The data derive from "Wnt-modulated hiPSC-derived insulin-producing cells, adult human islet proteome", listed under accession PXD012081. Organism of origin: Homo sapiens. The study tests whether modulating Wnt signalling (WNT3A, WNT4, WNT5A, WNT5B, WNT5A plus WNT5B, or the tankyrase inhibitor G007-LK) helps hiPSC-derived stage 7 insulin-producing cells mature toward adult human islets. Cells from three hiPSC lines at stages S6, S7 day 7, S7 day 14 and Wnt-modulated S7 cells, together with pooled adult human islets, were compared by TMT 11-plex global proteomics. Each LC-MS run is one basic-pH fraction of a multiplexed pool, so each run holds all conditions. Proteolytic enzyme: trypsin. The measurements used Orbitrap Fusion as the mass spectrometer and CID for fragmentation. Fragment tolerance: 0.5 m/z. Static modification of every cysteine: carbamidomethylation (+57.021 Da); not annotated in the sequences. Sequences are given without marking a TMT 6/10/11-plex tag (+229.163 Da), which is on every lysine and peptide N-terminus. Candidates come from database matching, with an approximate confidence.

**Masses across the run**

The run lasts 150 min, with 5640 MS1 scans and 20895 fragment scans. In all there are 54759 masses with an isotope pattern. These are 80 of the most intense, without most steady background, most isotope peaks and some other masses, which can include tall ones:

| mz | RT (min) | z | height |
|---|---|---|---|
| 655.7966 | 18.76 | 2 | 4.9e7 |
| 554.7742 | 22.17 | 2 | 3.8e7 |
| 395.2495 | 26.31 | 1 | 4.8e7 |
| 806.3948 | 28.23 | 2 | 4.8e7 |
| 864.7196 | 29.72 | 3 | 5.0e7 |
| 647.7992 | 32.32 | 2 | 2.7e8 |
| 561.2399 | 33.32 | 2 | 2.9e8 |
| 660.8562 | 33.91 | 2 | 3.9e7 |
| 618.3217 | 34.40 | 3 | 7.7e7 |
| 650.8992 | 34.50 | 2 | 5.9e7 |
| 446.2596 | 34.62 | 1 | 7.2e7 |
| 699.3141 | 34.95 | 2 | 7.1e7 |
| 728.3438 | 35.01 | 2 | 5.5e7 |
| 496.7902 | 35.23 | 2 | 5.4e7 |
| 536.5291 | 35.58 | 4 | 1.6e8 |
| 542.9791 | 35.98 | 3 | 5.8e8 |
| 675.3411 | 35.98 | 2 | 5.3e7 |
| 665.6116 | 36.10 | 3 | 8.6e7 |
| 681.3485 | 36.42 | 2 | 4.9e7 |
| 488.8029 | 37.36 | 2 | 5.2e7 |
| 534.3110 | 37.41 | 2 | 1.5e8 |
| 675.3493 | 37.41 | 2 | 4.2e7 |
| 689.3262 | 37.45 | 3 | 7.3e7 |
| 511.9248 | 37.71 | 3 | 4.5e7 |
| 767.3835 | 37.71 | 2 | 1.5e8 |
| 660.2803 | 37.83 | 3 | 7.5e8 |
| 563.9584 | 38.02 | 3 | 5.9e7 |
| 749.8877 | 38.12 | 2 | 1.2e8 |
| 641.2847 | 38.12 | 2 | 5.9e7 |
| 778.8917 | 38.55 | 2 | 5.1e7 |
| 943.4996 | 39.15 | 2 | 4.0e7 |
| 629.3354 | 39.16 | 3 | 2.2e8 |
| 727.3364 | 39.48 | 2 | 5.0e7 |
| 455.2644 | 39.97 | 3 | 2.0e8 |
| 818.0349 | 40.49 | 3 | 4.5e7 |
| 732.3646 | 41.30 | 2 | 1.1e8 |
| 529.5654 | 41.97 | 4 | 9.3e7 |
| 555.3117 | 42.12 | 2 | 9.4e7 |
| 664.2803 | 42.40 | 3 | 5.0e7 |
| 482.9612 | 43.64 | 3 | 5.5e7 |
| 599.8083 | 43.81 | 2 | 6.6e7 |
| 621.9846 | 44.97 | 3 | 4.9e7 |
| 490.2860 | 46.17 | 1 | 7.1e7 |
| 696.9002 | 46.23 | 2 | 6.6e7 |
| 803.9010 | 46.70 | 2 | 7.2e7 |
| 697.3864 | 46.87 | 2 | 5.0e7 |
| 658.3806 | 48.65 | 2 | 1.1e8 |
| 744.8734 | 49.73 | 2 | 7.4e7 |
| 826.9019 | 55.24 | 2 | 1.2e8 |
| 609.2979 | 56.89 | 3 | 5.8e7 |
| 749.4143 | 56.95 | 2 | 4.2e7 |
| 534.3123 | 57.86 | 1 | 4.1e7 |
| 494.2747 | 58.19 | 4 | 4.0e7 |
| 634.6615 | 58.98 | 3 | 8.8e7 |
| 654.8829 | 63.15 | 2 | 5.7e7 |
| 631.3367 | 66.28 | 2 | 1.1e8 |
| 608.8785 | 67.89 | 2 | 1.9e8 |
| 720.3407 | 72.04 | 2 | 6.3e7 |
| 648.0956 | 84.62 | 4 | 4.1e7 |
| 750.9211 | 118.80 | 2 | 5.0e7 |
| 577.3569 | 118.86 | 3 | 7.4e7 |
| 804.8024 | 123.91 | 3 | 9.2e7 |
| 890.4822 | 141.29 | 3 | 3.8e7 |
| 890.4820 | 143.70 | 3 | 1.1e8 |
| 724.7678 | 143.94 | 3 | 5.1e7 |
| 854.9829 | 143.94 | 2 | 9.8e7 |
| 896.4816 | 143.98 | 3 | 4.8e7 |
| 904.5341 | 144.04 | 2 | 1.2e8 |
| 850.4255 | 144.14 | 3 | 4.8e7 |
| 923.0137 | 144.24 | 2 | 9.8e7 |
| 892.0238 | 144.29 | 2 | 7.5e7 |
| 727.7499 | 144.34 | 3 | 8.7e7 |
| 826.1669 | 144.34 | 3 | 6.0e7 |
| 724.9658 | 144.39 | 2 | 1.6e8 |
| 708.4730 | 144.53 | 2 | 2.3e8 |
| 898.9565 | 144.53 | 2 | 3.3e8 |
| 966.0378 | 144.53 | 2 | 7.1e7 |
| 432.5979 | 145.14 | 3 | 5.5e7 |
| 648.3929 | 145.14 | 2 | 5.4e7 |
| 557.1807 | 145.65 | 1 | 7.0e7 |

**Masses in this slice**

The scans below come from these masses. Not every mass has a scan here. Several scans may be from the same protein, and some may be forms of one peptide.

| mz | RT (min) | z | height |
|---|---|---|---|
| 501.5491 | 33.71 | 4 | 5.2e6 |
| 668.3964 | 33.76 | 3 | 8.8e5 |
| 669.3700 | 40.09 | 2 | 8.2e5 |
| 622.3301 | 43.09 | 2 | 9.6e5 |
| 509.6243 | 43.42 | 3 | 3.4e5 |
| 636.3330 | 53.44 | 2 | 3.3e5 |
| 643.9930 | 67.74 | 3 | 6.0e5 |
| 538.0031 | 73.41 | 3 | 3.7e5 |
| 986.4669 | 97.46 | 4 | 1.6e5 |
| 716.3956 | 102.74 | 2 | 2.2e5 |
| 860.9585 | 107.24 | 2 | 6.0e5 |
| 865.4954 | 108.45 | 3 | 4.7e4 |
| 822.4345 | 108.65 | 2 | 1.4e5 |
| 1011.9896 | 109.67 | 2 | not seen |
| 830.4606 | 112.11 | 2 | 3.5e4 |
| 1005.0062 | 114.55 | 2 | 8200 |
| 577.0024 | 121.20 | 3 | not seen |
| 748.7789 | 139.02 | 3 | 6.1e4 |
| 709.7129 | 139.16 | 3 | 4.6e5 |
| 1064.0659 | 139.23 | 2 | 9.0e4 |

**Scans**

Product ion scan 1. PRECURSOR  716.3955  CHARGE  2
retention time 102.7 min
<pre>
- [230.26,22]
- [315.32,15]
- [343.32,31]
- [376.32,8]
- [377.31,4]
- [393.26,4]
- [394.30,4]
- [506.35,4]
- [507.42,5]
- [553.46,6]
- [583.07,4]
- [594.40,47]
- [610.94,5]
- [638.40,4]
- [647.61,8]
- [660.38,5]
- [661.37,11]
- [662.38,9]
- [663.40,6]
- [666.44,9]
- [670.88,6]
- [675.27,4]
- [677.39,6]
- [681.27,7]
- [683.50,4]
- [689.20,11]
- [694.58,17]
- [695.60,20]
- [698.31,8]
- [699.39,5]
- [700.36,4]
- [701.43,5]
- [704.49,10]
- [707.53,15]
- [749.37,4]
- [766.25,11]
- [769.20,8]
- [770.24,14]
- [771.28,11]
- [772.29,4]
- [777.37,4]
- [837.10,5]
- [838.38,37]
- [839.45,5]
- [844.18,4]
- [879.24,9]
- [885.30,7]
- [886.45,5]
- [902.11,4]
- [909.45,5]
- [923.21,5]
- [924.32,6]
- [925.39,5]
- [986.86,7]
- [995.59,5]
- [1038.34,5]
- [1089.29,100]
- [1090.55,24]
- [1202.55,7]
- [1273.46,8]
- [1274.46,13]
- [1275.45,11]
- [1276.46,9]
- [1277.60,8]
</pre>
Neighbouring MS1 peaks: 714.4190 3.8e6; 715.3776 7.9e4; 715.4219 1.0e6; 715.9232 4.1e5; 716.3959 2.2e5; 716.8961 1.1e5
Potential peptides:
1. LPILGDACSTR | firm, 99%
Source protein: WD repeat-containing protein 19 (WDR19, Q8NEZ3)
Peak annotations: [(315.32, "a1"), (343.32, "b1"), (553.46, "b3"), (594.40, "y5"), (638.40, "a4"), (666.44, "b4"), (707.53, "parent-H2O++"), (749.37, "y7-NH3"), (766.25, "y7"), (838.38, "b6"), (839.45, "b6 isotope"), (879.24, "y8"), (909.45, "b7"), (1089.29, "y10")]

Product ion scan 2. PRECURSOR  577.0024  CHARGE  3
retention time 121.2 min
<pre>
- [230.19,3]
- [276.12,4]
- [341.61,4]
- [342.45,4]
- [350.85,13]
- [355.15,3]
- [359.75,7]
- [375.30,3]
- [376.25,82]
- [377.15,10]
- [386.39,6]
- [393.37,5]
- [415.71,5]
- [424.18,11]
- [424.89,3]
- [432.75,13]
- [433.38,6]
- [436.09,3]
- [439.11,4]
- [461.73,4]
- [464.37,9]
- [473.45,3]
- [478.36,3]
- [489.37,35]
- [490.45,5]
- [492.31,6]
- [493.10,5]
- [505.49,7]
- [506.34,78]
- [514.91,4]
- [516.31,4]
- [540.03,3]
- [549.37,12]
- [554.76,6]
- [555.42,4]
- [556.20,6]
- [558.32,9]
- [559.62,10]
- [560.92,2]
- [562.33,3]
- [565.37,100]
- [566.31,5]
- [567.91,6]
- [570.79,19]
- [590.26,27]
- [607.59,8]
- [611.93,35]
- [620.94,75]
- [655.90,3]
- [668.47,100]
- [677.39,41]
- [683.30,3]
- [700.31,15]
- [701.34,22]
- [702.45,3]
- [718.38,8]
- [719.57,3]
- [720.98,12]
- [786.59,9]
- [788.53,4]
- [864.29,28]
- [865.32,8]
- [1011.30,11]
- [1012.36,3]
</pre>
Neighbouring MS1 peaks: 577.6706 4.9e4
Potential peptides:
1. ETLQYFQTLK | firm, 99%
Source protein: Geranylgeranyl transferase type-2 subunit alpha (RABGGTA, Q92696)
Peak annotations: [(376.25, "y1"), (377.15, "y1 isotope"), (432.75, "b5++"), (489.37, "y2"), (490.45, "y2 isotope"), (506.34, "b6++"), (514.91, "y6++"), (590.26, "y3"), (611.93, "b8-H2O++"), (620.94, "b8++"), (668.47, "b9-H2O++"), (677.39, "b9++"), (683.30, "b4-H2O"), (700.31, "y4-H2O"), (701.34, "b4"), (702.45, "b4 isotope"), (718.38, "y4"), (719.57, "y4 isotope"), (864.29, "b5"), (1011.30, "b6"), (1012.36, "b6 isotope")]

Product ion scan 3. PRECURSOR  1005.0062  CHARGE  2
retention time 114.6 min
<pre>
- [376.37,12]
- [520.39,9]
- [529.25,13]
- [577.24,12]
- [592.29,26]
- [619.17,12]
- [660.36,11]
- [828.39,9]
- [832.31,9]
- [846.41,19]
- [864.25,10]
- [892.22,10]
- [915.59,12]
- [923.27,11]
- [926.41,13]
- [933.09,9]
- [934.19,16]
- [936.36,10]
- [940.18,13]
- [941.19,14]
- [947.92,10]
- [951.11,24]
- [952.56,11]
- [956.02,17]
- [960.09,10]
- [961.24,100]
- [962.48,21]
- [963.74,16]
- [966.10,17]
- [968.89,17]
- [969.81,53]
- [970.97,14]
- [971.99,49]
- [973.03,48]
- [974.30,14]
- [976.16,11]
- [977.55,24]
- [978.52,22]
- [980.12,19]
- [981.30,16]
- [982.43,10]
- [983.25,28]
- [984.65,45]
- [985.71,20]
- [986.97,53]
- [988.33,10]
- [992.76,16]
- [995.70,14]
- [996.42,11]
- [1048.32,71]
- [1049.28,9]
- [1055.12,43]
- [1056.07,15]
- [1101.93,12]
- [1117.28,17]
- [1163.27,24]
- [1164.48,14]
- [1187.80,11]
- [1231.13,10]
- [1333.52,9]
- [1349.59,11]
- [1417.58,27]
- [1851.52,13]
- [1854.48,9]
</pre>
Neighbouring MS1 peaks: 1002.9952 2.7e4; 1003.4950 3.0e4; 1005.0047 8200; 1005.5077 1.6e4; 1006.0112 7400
Potential peptides:
1. LGEMWN[Deamidated]NLNDSEK | good, 85%
2. LGEMWNN[Deamidated]LNDSEK | speculative, 5%
3. LGEMWNNLN[Deamidated]DSEK | speculative, 5%
Source protein: High mobility group protein B3 (HMGB3, O15347)
Peak annotations (best match): [(376.37, "y1"), (529.25, "b3"), (592.29, "y3"), (660.36, "b4"), (828.39, "b5-H2O"), (846.41, "b5"), (934.19, "y6"), (961.24, "b6"), (995.70, "parent-H2O++"), (1048.32, "y7"), (1049.28, "y7 isotope"), (1163.27, "y8"), (1349.59, "y9"), (1417.58, "b10")]

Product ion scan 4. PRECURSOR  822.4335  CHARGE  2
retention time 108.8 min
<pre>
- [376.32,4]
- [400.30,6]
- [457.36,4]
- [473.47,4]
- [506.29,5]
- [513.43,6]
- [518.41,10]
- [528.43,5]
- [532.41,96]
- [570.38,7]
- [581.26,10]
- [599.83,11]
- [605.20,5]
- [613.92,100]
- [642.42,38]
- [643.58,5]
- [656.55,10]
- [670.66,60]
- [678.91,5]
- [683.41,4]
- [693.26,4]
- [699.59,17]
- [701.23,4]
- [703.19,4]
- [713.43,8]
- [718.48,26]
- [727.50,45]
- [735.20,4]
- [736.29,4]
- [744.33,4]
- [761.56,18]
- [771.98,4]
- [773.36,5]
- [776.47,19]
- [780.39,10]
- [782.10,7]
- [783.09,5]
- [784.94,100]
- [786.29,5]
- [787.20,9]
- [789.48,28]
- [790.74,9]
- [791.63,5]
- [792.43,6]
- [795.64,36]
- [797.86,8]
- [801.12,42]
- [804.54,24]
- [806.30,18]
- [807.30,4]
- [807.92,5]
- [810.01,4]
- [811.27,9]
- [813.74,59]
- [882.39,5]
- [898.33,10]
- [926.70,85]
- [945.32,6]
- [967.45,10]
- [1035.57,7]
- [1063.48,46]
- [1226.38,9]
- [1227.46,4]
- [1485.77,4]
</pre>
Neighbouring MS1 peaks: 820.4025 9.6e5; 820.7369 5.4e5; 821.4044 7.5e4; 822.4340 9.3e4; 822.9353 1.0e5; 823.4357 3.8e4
Potential peptides:
1. GIGIENIHYLNDG | firm, 99%
Source protein: Malignant T-cell-amplified sequence 1 (MCTS1, Q9ULC4) (or a close relative)
Peak annotations: [(457.36, "b3"), (473.47, "y8++"), (532.41, "b8++"), (570.38, "b4"), (581.26, "y5"), (613.92, "b9++ or y11-H2O++"), (670.66, "b10++ or y12-H2O++"), (699.59, "b5"), (718.48, "y6"), (727.50, "b11++"), (784.94, "b12++"), (795.64, "b6-H2O"), (813.74, "parent-H2O++"), (926.70, "b7"), (1063.48, "b8")]

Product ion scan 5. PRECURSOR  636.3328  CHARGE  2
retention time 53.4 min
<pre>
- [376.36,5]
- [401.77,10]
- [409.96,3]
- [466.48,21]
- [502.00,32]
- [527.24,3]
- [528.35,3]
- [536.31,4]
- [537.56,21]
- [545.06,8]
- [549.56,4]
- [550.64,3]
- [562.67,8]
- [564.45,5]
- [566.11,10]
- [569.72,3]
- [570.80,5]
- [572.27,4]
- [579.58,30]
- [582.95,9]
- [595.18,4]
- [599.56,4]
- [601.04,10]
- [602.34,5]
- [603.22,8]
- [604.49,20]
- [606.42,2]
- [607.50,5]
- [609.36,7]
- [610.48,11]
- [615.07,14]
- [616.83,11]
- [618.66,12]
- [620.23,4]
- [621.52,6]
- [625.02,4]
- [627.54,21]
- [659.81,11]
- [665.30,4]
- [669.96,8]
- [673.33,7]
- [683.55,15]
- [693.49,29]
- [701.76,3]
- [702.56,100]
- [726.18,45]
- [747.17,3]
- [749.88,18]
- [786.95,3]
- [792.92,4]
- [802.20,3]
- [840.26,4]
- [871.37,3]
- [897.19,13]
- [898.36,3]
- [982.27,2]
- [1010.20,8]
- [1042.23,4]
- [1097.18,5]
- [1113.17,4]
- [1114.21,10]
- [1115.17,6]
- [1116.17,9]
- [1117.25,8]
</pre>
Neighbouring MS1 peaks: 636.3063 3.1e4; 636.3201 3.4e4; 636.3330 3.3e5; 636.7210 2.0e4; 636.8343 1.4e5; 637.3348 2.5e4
Potential peptides:
1. GNYEFGISR | good, 90%
Source protein: Intraflagellar transport protein 70A (IFT70A, Q86WT1)
Peak annotations: [(536.31, "a3"), (564.45, "b3"), (579.58, "y5"), (627.54, "parent-H2O++"), (693.49, "b4")]

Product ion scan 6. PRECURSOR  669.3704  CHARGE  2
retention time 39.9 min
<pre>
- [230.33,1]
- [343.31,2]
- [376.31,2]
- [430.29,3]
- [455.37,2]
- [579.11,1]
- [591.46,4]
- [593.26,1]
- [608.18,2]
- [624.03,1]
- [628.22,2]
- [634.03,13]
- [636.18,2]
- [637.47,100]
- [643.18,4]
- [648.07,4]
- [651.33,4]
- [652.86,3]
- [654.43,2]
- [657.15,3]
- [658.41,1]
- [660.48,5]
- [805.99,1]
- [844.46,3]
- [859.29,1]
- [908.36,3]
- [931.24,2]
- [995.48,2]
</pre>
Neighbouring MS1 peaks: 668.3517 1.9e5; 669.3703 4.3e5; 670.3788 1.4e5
Potential peptides:
1. LSPAM[Oxidation]GCK | good, 90%
Source protein: Fibronectin type-III domain-containing protein 3A (FNDC3A, Q9Y2H6)
Peak annotations: [(343.31, "b1"), (376.31, "y1"), (430.29, "b2"), (660.48, "parent-H2O++"), (908.36, "y6"), (995.48, "y7")]

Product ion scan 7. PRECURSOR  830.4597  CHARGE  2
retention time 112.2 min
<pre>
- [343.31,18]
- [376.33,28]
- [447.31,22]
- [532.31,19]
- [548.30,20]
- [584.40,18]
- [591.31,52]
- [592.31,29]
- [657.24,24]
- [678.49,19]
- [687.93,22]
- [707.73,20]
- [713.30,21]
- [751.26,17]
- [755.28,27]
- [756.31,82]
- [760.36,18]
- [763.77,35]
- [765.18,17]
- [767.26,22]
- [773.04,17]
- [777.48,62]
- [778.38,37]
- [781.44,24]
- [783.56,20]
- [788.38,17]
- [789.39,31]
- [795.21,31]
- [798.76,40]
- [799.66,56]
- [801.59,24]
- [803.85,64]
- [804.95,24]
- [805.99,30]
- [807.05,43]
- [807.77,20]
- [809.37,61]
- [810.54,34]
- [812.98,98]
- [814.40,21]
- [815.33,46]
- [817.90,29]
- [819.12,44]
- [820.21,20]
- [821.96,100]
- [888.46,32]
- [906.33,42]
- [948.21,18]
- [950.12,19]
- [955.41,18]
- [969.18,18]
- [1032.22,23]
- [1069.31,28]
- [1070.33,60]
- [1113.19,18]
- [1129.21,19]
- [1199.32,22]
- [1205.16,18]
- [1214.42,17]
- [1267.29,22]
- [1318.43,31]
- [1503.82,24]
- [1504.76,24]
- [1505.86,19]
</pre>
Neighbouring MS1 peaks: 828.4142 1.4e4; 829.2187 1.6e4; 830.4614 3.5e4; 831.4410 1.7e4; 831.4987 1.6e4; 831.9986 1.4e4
Potential peptides:
1. LLQEQLDEISSR | good, 90%
Source protein: Zinc finger FYVE domain-containing protein 26 (ZFYVE26, Q68DK2)
Peak annotations: [(584.40, "b3"), (591.31, "y5"), (713.30, "b4"), (819.12, "y7"), (820.21, "y7 isotope"), (1069.31, "b7")]

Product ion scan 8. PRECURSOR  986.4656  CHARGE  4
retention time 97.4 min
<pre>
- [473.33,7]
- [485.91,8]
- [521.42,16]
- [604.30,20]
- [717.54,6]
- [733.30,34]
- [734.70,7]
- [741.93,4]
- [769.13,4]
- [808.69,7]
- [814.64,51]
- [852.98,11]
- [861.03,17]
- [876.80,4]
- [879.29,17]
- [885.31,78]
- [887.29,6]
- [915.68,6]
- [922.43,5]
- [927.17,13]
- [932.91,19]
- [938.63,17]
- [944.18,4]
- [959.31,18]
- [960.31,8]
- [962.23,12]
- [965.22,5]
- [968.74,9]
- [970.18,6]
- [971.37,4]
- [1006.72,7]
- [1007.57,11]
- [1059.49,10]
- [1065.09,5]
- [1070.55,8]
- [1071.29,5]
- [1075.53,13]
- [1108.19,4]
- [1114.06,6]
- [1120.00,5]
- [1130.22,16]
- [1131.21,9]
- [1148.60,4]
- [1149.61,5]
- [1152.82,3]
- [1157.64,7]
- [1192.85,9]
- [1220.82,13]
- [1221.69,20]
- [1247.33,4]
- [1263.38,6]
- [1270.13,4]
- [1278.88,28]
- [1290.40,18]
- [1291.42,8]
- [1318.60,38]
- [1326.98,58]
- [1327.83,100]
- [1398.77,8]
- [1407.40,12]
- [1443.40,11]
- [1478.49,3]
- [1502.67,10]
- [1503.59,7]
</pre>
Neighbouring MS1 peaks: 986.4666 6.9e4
Potential peptides:
1. DGSDEPGTAACPN[Deamidated]GSFHCTNTGYKPLYIPSNR | tentative, 55%
2. DGSDEPGTAACPNGSFHCTN[Deamidated]TGYKPLYIPSNR | speculative, 10%
Source protein: Glucosidase 2 subunit beta (PRKCSH, P14314), if the peptide is right
Peak annotations (best match): [(604.30, "b4"), (733.30, "b5"), (814.64, "y19+++"), (852.98, "y20+++"), (885.31, "y21+++"), (887.29, "b7"), (927.17, "y14++"), (938.63, "y22+++"), (959.31, "y8"), (960.31, "y8 isotope"), (962.23, "y23+++"), (1059.49, "b9"), (1075.53, "y16++"), (1130.22, "b10"), (1131.21, "b10 isotope"), (1192.85, "y18++"), (1220.82, "y19++"), (1278.88, "y20++"), (1290.40, "b11"), (1291.42, "b11 isotope"), (1326.98, "y21++"), (1407.40, "y22++"), (1502.67, "b13"), (1503.59, "b13 isotope")]

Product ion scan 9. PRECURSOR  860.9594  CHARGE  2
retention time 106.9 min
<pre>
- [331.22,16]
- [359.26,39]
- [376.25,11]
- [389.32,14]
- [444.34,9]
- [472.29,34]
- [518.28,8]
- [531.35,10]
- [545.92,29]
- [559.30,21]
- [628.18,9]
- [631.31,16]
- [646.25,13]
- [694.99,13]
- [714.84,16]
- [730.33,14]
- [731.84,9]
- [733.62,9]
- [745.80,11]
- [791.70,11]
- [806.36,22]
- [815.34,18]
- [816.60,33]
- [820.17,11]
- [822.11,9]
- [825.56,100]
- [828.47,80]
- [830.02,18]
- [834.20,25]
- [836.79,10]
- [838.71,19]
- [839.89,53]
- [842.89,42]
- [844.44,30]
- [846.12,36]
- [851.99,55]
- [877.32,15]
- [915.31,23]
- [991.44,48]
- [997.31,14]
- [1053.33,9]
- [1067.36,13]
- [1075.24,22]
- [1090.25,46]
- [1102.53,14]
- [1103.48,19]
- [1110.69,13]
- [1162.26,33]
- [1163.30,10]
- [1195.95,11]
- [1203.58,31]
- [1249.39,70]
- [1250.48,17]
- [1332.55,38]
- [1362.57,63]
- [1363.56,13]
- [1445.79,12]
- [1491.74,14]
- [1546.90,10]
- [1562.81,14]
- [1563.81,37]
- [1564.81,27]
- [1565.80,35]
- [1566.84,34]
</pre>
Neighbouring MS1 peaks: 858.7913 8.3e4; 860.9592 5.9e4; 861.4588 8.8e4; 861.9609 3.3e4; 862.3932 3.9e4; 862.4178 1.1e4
Potential peptides:
1. ELSSCANVLELTR | firm, 99%
Source protein: Pseudouridylate synthase TRUB1 (TRUB1, Q8WWH5)
Peak annotations: [(331.22, "a1"), (359.26, "b1"), (389.32, "y3"), (444.34, "a2"), (472.29, "b2"), (518.28, "y4"), (531.35, "a3"), (559.30, "b3"), (628.18, "b4-H2O"), (631.31, "y5"), (646.25, "b4"), (730.33, "y6"), (806.36, "b5"), (844.44, "y7"), (851.99, "parent-H2O++"), (877.32, "b6"), (915.31, "y8"), (991.44, "b7"), (1075.24, "y9"), (1090.25, "b8"), (1162.26, "y10"), (1163.30, "y10 isotope"), (1203.58, "b9"), (1249.39, "y11"), (1250.48, "y11 isotope"), (1332.55, "b10"), (1362.57, "y12"), (1363.56, "y12 isotope"), (1445.79, "b11"), (1546.90, "b12")]

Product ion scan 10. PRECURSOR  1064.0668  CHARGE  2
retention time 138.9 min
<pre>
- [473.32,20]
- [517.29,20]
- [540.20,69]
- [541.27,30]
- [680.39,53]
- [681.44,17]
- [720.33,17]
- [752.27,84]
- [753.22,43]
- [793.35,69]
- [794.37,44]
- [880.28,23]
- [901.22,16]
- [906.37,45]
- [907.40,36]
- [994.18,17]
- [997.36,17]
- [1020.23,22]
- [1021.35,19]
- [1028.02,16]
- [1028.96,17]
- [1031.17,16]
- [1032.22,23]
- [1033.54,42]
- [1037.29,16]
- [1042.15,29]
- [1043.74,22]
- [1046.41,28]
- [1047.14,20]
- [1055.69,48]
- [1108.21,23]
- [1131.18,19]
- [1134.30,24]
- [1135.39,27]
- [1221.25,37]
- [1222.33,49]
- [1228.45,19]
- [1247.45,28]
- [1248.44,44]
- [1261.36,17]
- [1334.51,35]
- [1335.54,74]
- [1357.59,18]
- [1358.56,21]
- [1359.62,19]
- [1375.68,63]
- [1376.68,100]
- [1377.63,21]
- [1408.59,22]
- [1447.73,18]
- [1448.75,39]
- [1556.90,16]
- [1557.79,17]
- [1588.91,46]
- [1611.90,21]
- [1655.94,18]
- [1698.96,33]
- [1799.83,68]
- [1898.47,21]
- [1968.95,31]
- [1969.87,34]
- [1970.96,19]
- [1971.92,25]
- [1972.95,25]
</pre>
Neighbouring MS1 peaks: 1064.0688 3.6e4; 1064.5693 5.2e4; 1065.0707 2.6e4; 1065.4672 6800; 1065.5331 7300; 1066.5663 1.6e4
Potential peptides:
1. VTSYIINNLQPDTTYR | firm, 99%
Source protein: Fibronectin type-III domain-containing protein 3A (FNDC3A, Q9Y2H6)
Peak annotations: [(517.29, "b3"), (540.20, "y4"), (541.27, "y4 isotope"), (680.39, "b4"), (681.44, "b4 isotope"), (752.27, "y6"), (753.22, "y6 isotope"), (793.35, "b5"), (794.37, "b5 isotope"), (880.28, "y7"), (906.37, "b6"), (1334.51, "y11"), (1357.59, "b10-H2O"), (1358.56, "b10-NH3"), (1359.62, "b10-NH3 isotope"), (1375.68, "b10"), (1447.73, "y12")]

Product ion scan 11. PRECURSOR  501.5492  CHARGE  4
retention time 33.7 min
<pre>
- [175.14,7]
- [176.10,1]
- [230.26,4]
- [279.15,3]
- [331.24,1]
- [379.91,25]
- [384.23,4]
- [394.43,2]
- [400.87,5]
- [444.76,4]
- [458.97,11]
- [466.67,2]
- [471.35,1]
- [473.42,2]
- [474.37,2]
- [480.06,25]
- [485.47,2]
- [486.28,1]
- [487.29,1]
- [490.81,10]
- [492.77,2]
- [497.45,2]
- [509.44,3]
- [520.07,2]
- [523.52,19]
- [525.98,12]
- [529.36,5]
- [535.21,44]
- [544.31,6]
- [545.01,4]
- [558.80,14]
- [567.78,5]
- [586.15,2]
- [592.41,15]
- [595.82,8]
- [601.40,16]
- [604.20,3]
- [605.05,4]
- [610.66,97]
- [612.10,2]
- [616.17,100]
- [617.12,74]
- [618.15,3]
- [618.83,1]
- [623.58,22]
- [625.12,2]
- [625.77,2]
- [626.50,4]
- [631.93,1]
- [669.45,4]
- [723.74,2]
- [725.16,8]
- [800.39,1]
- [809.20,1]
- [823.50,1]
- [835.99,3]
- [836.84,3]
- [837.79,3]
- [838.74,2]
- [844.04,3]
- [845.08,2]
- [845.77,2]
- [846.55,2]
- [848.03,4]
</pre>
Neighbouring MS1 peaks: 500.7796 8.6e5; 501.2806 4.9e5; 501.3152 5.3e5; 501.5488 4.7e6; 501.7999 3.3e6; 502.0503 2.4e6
Potential peptides:
1. TVKEEAEKPER | firm, 99%
Source protein: Glucosidase 2 subunit beta (PRKCSH, P14314)
Peak annotations: [(175.14, "y1"), (379.91, "y4++"), (384.23, "y3-NH3"), (394.43, "b3++"), (458.97, "b4++"), (480.06, "y6++"), (523.52, "b5++"), (535.21, "b8+++"), (544.31, "y7++"), (558.80, "b6++"), (610.66, "b10+++"), (623.58, "b7++")]

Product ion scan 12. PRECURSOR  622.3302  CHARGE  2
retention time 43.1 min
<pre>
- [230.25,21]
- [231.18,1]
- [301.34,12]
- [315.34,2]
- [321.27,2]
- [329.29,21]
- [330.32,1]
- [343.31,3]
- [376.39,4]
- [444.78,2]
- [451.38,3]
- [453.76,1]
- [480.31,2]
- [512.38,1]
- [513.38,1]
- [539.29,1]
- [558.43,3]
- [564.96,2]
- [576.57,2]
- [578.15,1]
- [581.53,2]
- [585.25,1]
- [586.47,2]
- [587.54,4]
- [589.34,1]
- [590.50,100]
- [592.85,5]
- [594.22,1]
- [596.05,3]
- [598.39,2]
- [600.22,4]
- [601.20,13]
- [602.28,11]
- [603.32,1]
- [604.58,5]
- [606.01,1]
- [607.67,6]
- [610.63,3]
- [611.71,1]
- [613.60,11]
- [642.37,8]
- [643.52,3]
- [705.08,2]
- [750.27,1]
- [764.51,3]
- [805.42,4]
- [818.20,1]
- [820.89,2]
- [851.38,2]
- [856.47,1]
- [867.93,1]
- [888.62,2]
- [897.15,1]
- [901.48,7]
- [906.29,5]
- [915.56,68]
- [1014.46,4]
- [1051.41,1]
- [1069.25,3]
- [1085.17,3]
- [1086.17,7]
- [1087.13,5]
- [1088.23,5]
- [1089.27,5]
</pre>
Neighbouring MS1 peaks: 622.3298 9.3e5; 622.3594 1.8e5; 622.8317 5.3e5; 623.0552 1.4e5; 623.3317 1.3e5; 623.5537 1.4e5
Potential peptides:
1. VPSEYTYR | firm, 99%
Source protein: GDNF family receptor alpha-2 (GFRA2, O00451)
Peak annotations: [(301.34, "a1"), (329.29, "b1"), (602.28, "y4"), (603.32, "y4 isotope"), (613.60, "parent-H2O++"), (642.37, "b4"), (643.52, "b4 isotope"), (805.42, "b5"), (915.56, "y7")]

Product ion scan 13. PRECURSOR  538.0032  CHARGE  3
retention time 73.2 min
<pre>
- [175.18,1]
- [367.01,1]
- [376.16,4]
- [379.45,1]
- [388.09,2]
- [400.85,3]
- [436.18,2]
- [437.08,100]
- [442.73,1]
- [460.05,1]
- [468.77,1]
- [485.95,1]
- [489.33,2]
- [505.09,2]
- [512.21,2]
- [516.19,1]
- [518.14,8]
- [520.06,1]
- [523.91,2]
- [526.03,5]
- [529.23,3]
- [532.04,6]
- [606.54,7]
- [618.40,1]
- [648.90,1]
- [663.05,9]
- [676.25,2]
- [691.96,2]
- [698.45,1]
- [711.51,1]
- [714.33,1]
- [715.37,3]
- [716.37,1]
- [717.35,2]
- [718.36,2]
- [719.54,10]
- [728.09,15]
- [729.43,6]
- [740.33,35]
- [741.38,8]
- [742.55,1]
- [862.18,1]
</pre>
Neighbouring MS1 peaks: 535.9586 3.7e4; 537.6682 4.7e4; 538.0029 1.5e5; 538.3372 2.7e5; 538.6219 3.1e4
Potential peptides:
1. GLKDPNQLIR | firm, 99%
Source protein: AP-3 complex subunit beta-2 (AP3B2, Q13367)
Peak annotations: [(437.08, "b4++"), (529.23, "y4"), (532.04, "parent-H2O+++"), (663.05, "b8++"), (719.54, "b9++"), (729.43, "a3"), (740.33, "y6"), (741.38, "y6 isotope")]

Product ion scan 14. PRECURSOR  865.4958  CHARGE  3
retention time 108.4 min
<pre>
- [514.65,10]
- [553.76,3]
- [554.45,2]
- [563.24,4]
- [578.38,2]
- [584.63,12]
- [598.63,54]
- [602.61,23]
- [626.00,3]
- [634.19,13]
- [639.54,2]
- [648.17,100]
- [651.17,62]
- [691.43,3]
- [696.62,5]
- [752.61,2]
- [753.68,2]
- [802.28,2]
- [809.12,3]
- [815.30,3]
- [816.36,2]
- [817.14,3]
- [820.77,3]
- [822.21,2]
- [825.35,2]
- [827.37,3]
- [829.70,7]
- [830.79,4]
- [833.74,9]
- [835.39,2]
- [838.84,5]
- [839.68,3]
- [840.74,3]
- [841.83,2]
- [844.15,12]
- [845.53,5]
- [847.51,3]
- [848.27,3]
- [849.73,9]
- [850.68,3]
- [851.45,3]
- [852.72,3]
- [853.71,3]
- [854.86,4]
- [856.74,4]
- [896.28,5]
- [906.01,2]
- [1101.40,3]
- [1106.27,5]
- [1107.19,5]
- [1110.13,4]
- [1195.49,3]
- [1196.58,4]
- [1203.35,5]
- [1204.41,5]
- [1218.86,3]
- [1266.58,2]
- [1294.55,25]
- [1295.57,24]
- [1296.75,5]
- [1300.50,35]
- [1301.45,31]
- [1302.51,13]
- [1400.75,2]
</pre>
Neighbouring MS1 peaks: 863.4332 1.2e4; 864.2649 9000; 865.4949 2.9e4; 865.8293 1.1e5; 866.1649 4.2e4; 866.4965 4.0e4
Potential peptides:
1. TQKPNPAVPPPLSSSPLYSR | firm, 99%
Source protein: GATOR1 complex protein DEPDC5 (DEPDC5, O75140)
Peak annotations: [(514.65, "b5++"), (598.63, "b7++"), (602.61, "y11++"), (648.17, "b8++"), (651.17, "y12++"), (809.12, "y7"), (849.73, "b12++"), (896.28, "y8"), (1195.49, "b7"), (1203.35, "y11"), (1204.41, "y11 isotope"), (1294.55, "b8"), (1295.57, "b8 isotope"), (1300.50, "y12"), (1301.45, "y12 isotope")]

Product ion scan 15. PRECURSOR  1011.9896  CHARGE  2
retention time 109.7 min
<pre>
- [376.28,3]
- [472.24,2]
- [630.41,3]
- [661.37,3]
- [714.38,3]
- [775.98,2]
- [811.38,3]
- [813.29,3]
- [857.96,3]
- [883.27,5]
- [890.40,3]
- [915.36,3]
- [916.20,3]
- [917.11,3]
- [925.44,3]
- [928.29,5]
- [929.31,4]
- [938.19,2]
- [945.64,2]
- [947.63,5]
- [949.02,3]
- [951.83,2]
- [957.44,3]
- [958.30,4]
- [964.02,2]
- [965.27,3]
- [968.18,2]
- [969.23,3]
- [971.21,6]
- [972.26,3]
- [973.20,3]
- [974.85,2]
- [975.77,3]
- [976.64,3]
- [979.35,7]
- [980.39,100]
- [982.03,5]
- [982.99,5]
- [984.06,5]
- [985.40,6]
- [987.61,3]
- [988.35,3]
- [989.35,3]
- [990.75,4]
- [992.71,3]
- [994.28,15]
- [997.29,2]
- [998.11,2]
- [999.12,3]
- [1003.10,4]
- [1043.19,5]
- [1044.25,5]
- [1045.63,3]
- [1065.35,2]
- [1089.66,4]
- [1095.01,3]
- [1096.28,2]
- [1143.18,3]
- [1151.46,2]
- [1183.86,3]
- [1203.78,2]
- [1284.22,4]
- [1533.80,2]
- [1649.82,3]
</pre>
Potential peptides:
1. ELIEVDDVM[Oxidation]EDDSLR | good, 90%
Source protein: GPN-loop GTPase 3 (GPN3, Q9UHW5)
Peak annotations: [(714.38, "b4"), (813.29, "b5"), (928.29, "b6"), (980.39, "y8")]

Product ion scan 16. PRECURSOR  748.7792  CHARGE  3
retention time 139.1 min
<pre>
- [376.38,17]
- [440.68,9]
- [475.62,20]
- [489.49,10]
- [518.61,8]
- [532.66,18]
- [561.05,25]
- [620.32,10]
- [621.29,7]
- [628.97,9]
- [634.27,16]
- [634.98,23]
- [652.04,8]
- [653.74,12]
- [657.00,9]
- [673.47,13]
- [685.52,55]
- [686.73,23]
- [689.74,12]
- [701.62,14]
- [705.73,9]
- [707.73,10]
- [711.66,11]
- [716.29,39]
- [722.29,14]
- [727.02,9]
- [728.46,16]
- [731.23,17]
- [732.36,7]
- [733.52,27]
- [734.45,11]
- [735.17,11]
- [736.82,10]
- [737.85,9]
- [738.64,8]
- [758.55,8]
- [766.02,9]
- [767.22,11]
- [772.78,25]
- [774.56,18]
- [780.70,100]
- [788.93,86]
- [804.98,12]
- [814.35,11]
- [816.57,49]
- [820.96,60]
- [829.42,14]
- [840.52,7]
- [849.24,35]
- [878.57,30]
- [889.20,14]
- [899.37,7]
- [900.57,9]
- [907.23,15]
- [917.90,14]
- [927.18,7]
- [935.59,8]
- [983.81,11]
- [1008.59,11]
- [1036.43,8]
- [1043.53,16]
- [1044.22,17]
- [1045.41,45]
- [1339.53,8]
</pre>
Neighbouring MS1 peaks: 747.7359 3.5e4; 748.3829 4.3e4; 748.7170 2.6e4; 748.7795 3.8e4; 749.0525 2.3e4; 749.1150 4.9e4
Potential peptides:
1. YKEAIGFYEPIVK | firm, 99%
Source protein: Intraflagellar transport protein 70A (IFT70A, Q86WT1) (or a close relative)
Peak annotations: [(376.38, "y1"), (440.68, "b3++"), (475.62, "y2"), (489.49, "y6++"), (532.66, "b5++"), (561.05, "b6++"), (685.52, "y4"), (716.29, "b8++"), (733.52, "b2-NH3"), (734.45, "b2-NH3 isotope"), (780.70, "b9++"), (829.42, "b10++")]

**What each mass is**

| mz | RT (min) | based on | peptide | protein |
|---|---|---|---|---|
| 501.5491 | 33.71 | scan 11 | TVKEEAEKPER | PRKCSH |
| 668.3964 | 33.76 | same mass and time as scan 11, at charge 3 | TVKEEAEKPER | PRKCSH |
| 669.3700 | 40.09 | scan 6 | LSPAM[Oxidation]GCK | FNDC3A |
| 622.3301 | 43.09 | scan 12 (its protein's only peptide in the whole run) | VPSEYTYR | GFRA2 (rests on one peptide) |
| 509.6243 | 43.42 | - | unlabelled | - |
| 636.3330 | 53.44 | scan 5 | GNYEFGISR | IFT70A |
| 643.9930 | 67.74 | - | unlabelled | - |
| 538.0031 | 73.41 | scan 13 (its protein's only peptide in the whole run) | GLKDPNQLIR | AP3B2 (rests on one peptide) |
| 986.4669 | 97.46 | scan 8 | DGSDEPGTAACPN[Deamidated]GSFHCTNTGYKPLYIPSNR (uncertain) | PRKCSH, if the peptide is right |
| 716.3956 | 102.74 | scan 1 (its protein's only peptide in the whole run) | LPILGDACSTR | WDR19 (rests on one peptide) |
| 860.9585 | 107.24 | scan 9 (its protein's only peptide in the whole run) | ELSSCANVLELTR | TRUB1 (rests on one peptide) |
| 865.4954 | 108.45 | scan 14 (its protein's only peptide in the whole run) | TQKPNPAVPPPLSSSPLYSR | DEPDC5 (rests on one peptide) |
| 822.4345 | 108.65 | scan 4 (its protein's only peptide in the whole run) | GIGIENIHYLNDG | MCTS1 (or a close relative) (rests on one peptide) |
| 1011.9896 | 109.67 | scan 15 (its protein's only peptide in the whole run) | ELIEVDDVM[Oxidation]EDDSLR | GPN3 (rests on one peptide) |
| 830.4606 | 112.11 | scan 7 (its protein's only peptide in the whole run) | LLQEQLDEISSR | ZFYVE26 (rests on one peptide) |
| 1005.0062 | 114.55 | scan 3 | LGEMWN[Deamidated]NLNDSEK (site uncertain) | HMGB3 |
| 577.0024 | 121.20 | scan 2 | ETLQYFQTLK | RABGGTA |
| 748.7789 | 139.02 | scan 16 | YKEAIGFYEPIVK | IFT70A (or a close relative) |
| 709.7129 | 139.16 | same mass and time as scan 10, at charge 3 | VTSYIINNLQPDTTYR | FNDC3A |
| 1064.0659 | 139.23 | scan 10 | VTSYIINNLQPDTTYR | FNDC3A |

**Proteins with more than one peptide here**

- Scans 5 and 16: 2 peptides of Intraflagellar transport protein 70A (IFT70A, Q86WT1). These scans cover residues 475-487 and 558-566 of its 665 residues. 1 of the peptides could also come from a close relative.
- Scans 6 and 10: 2 peptides of Fibronectin type-III domain-containing protein 3A (FNDC3A, Q9Y2H6). These scans cover residues 433-440 and 910-925 of its 1198 residues.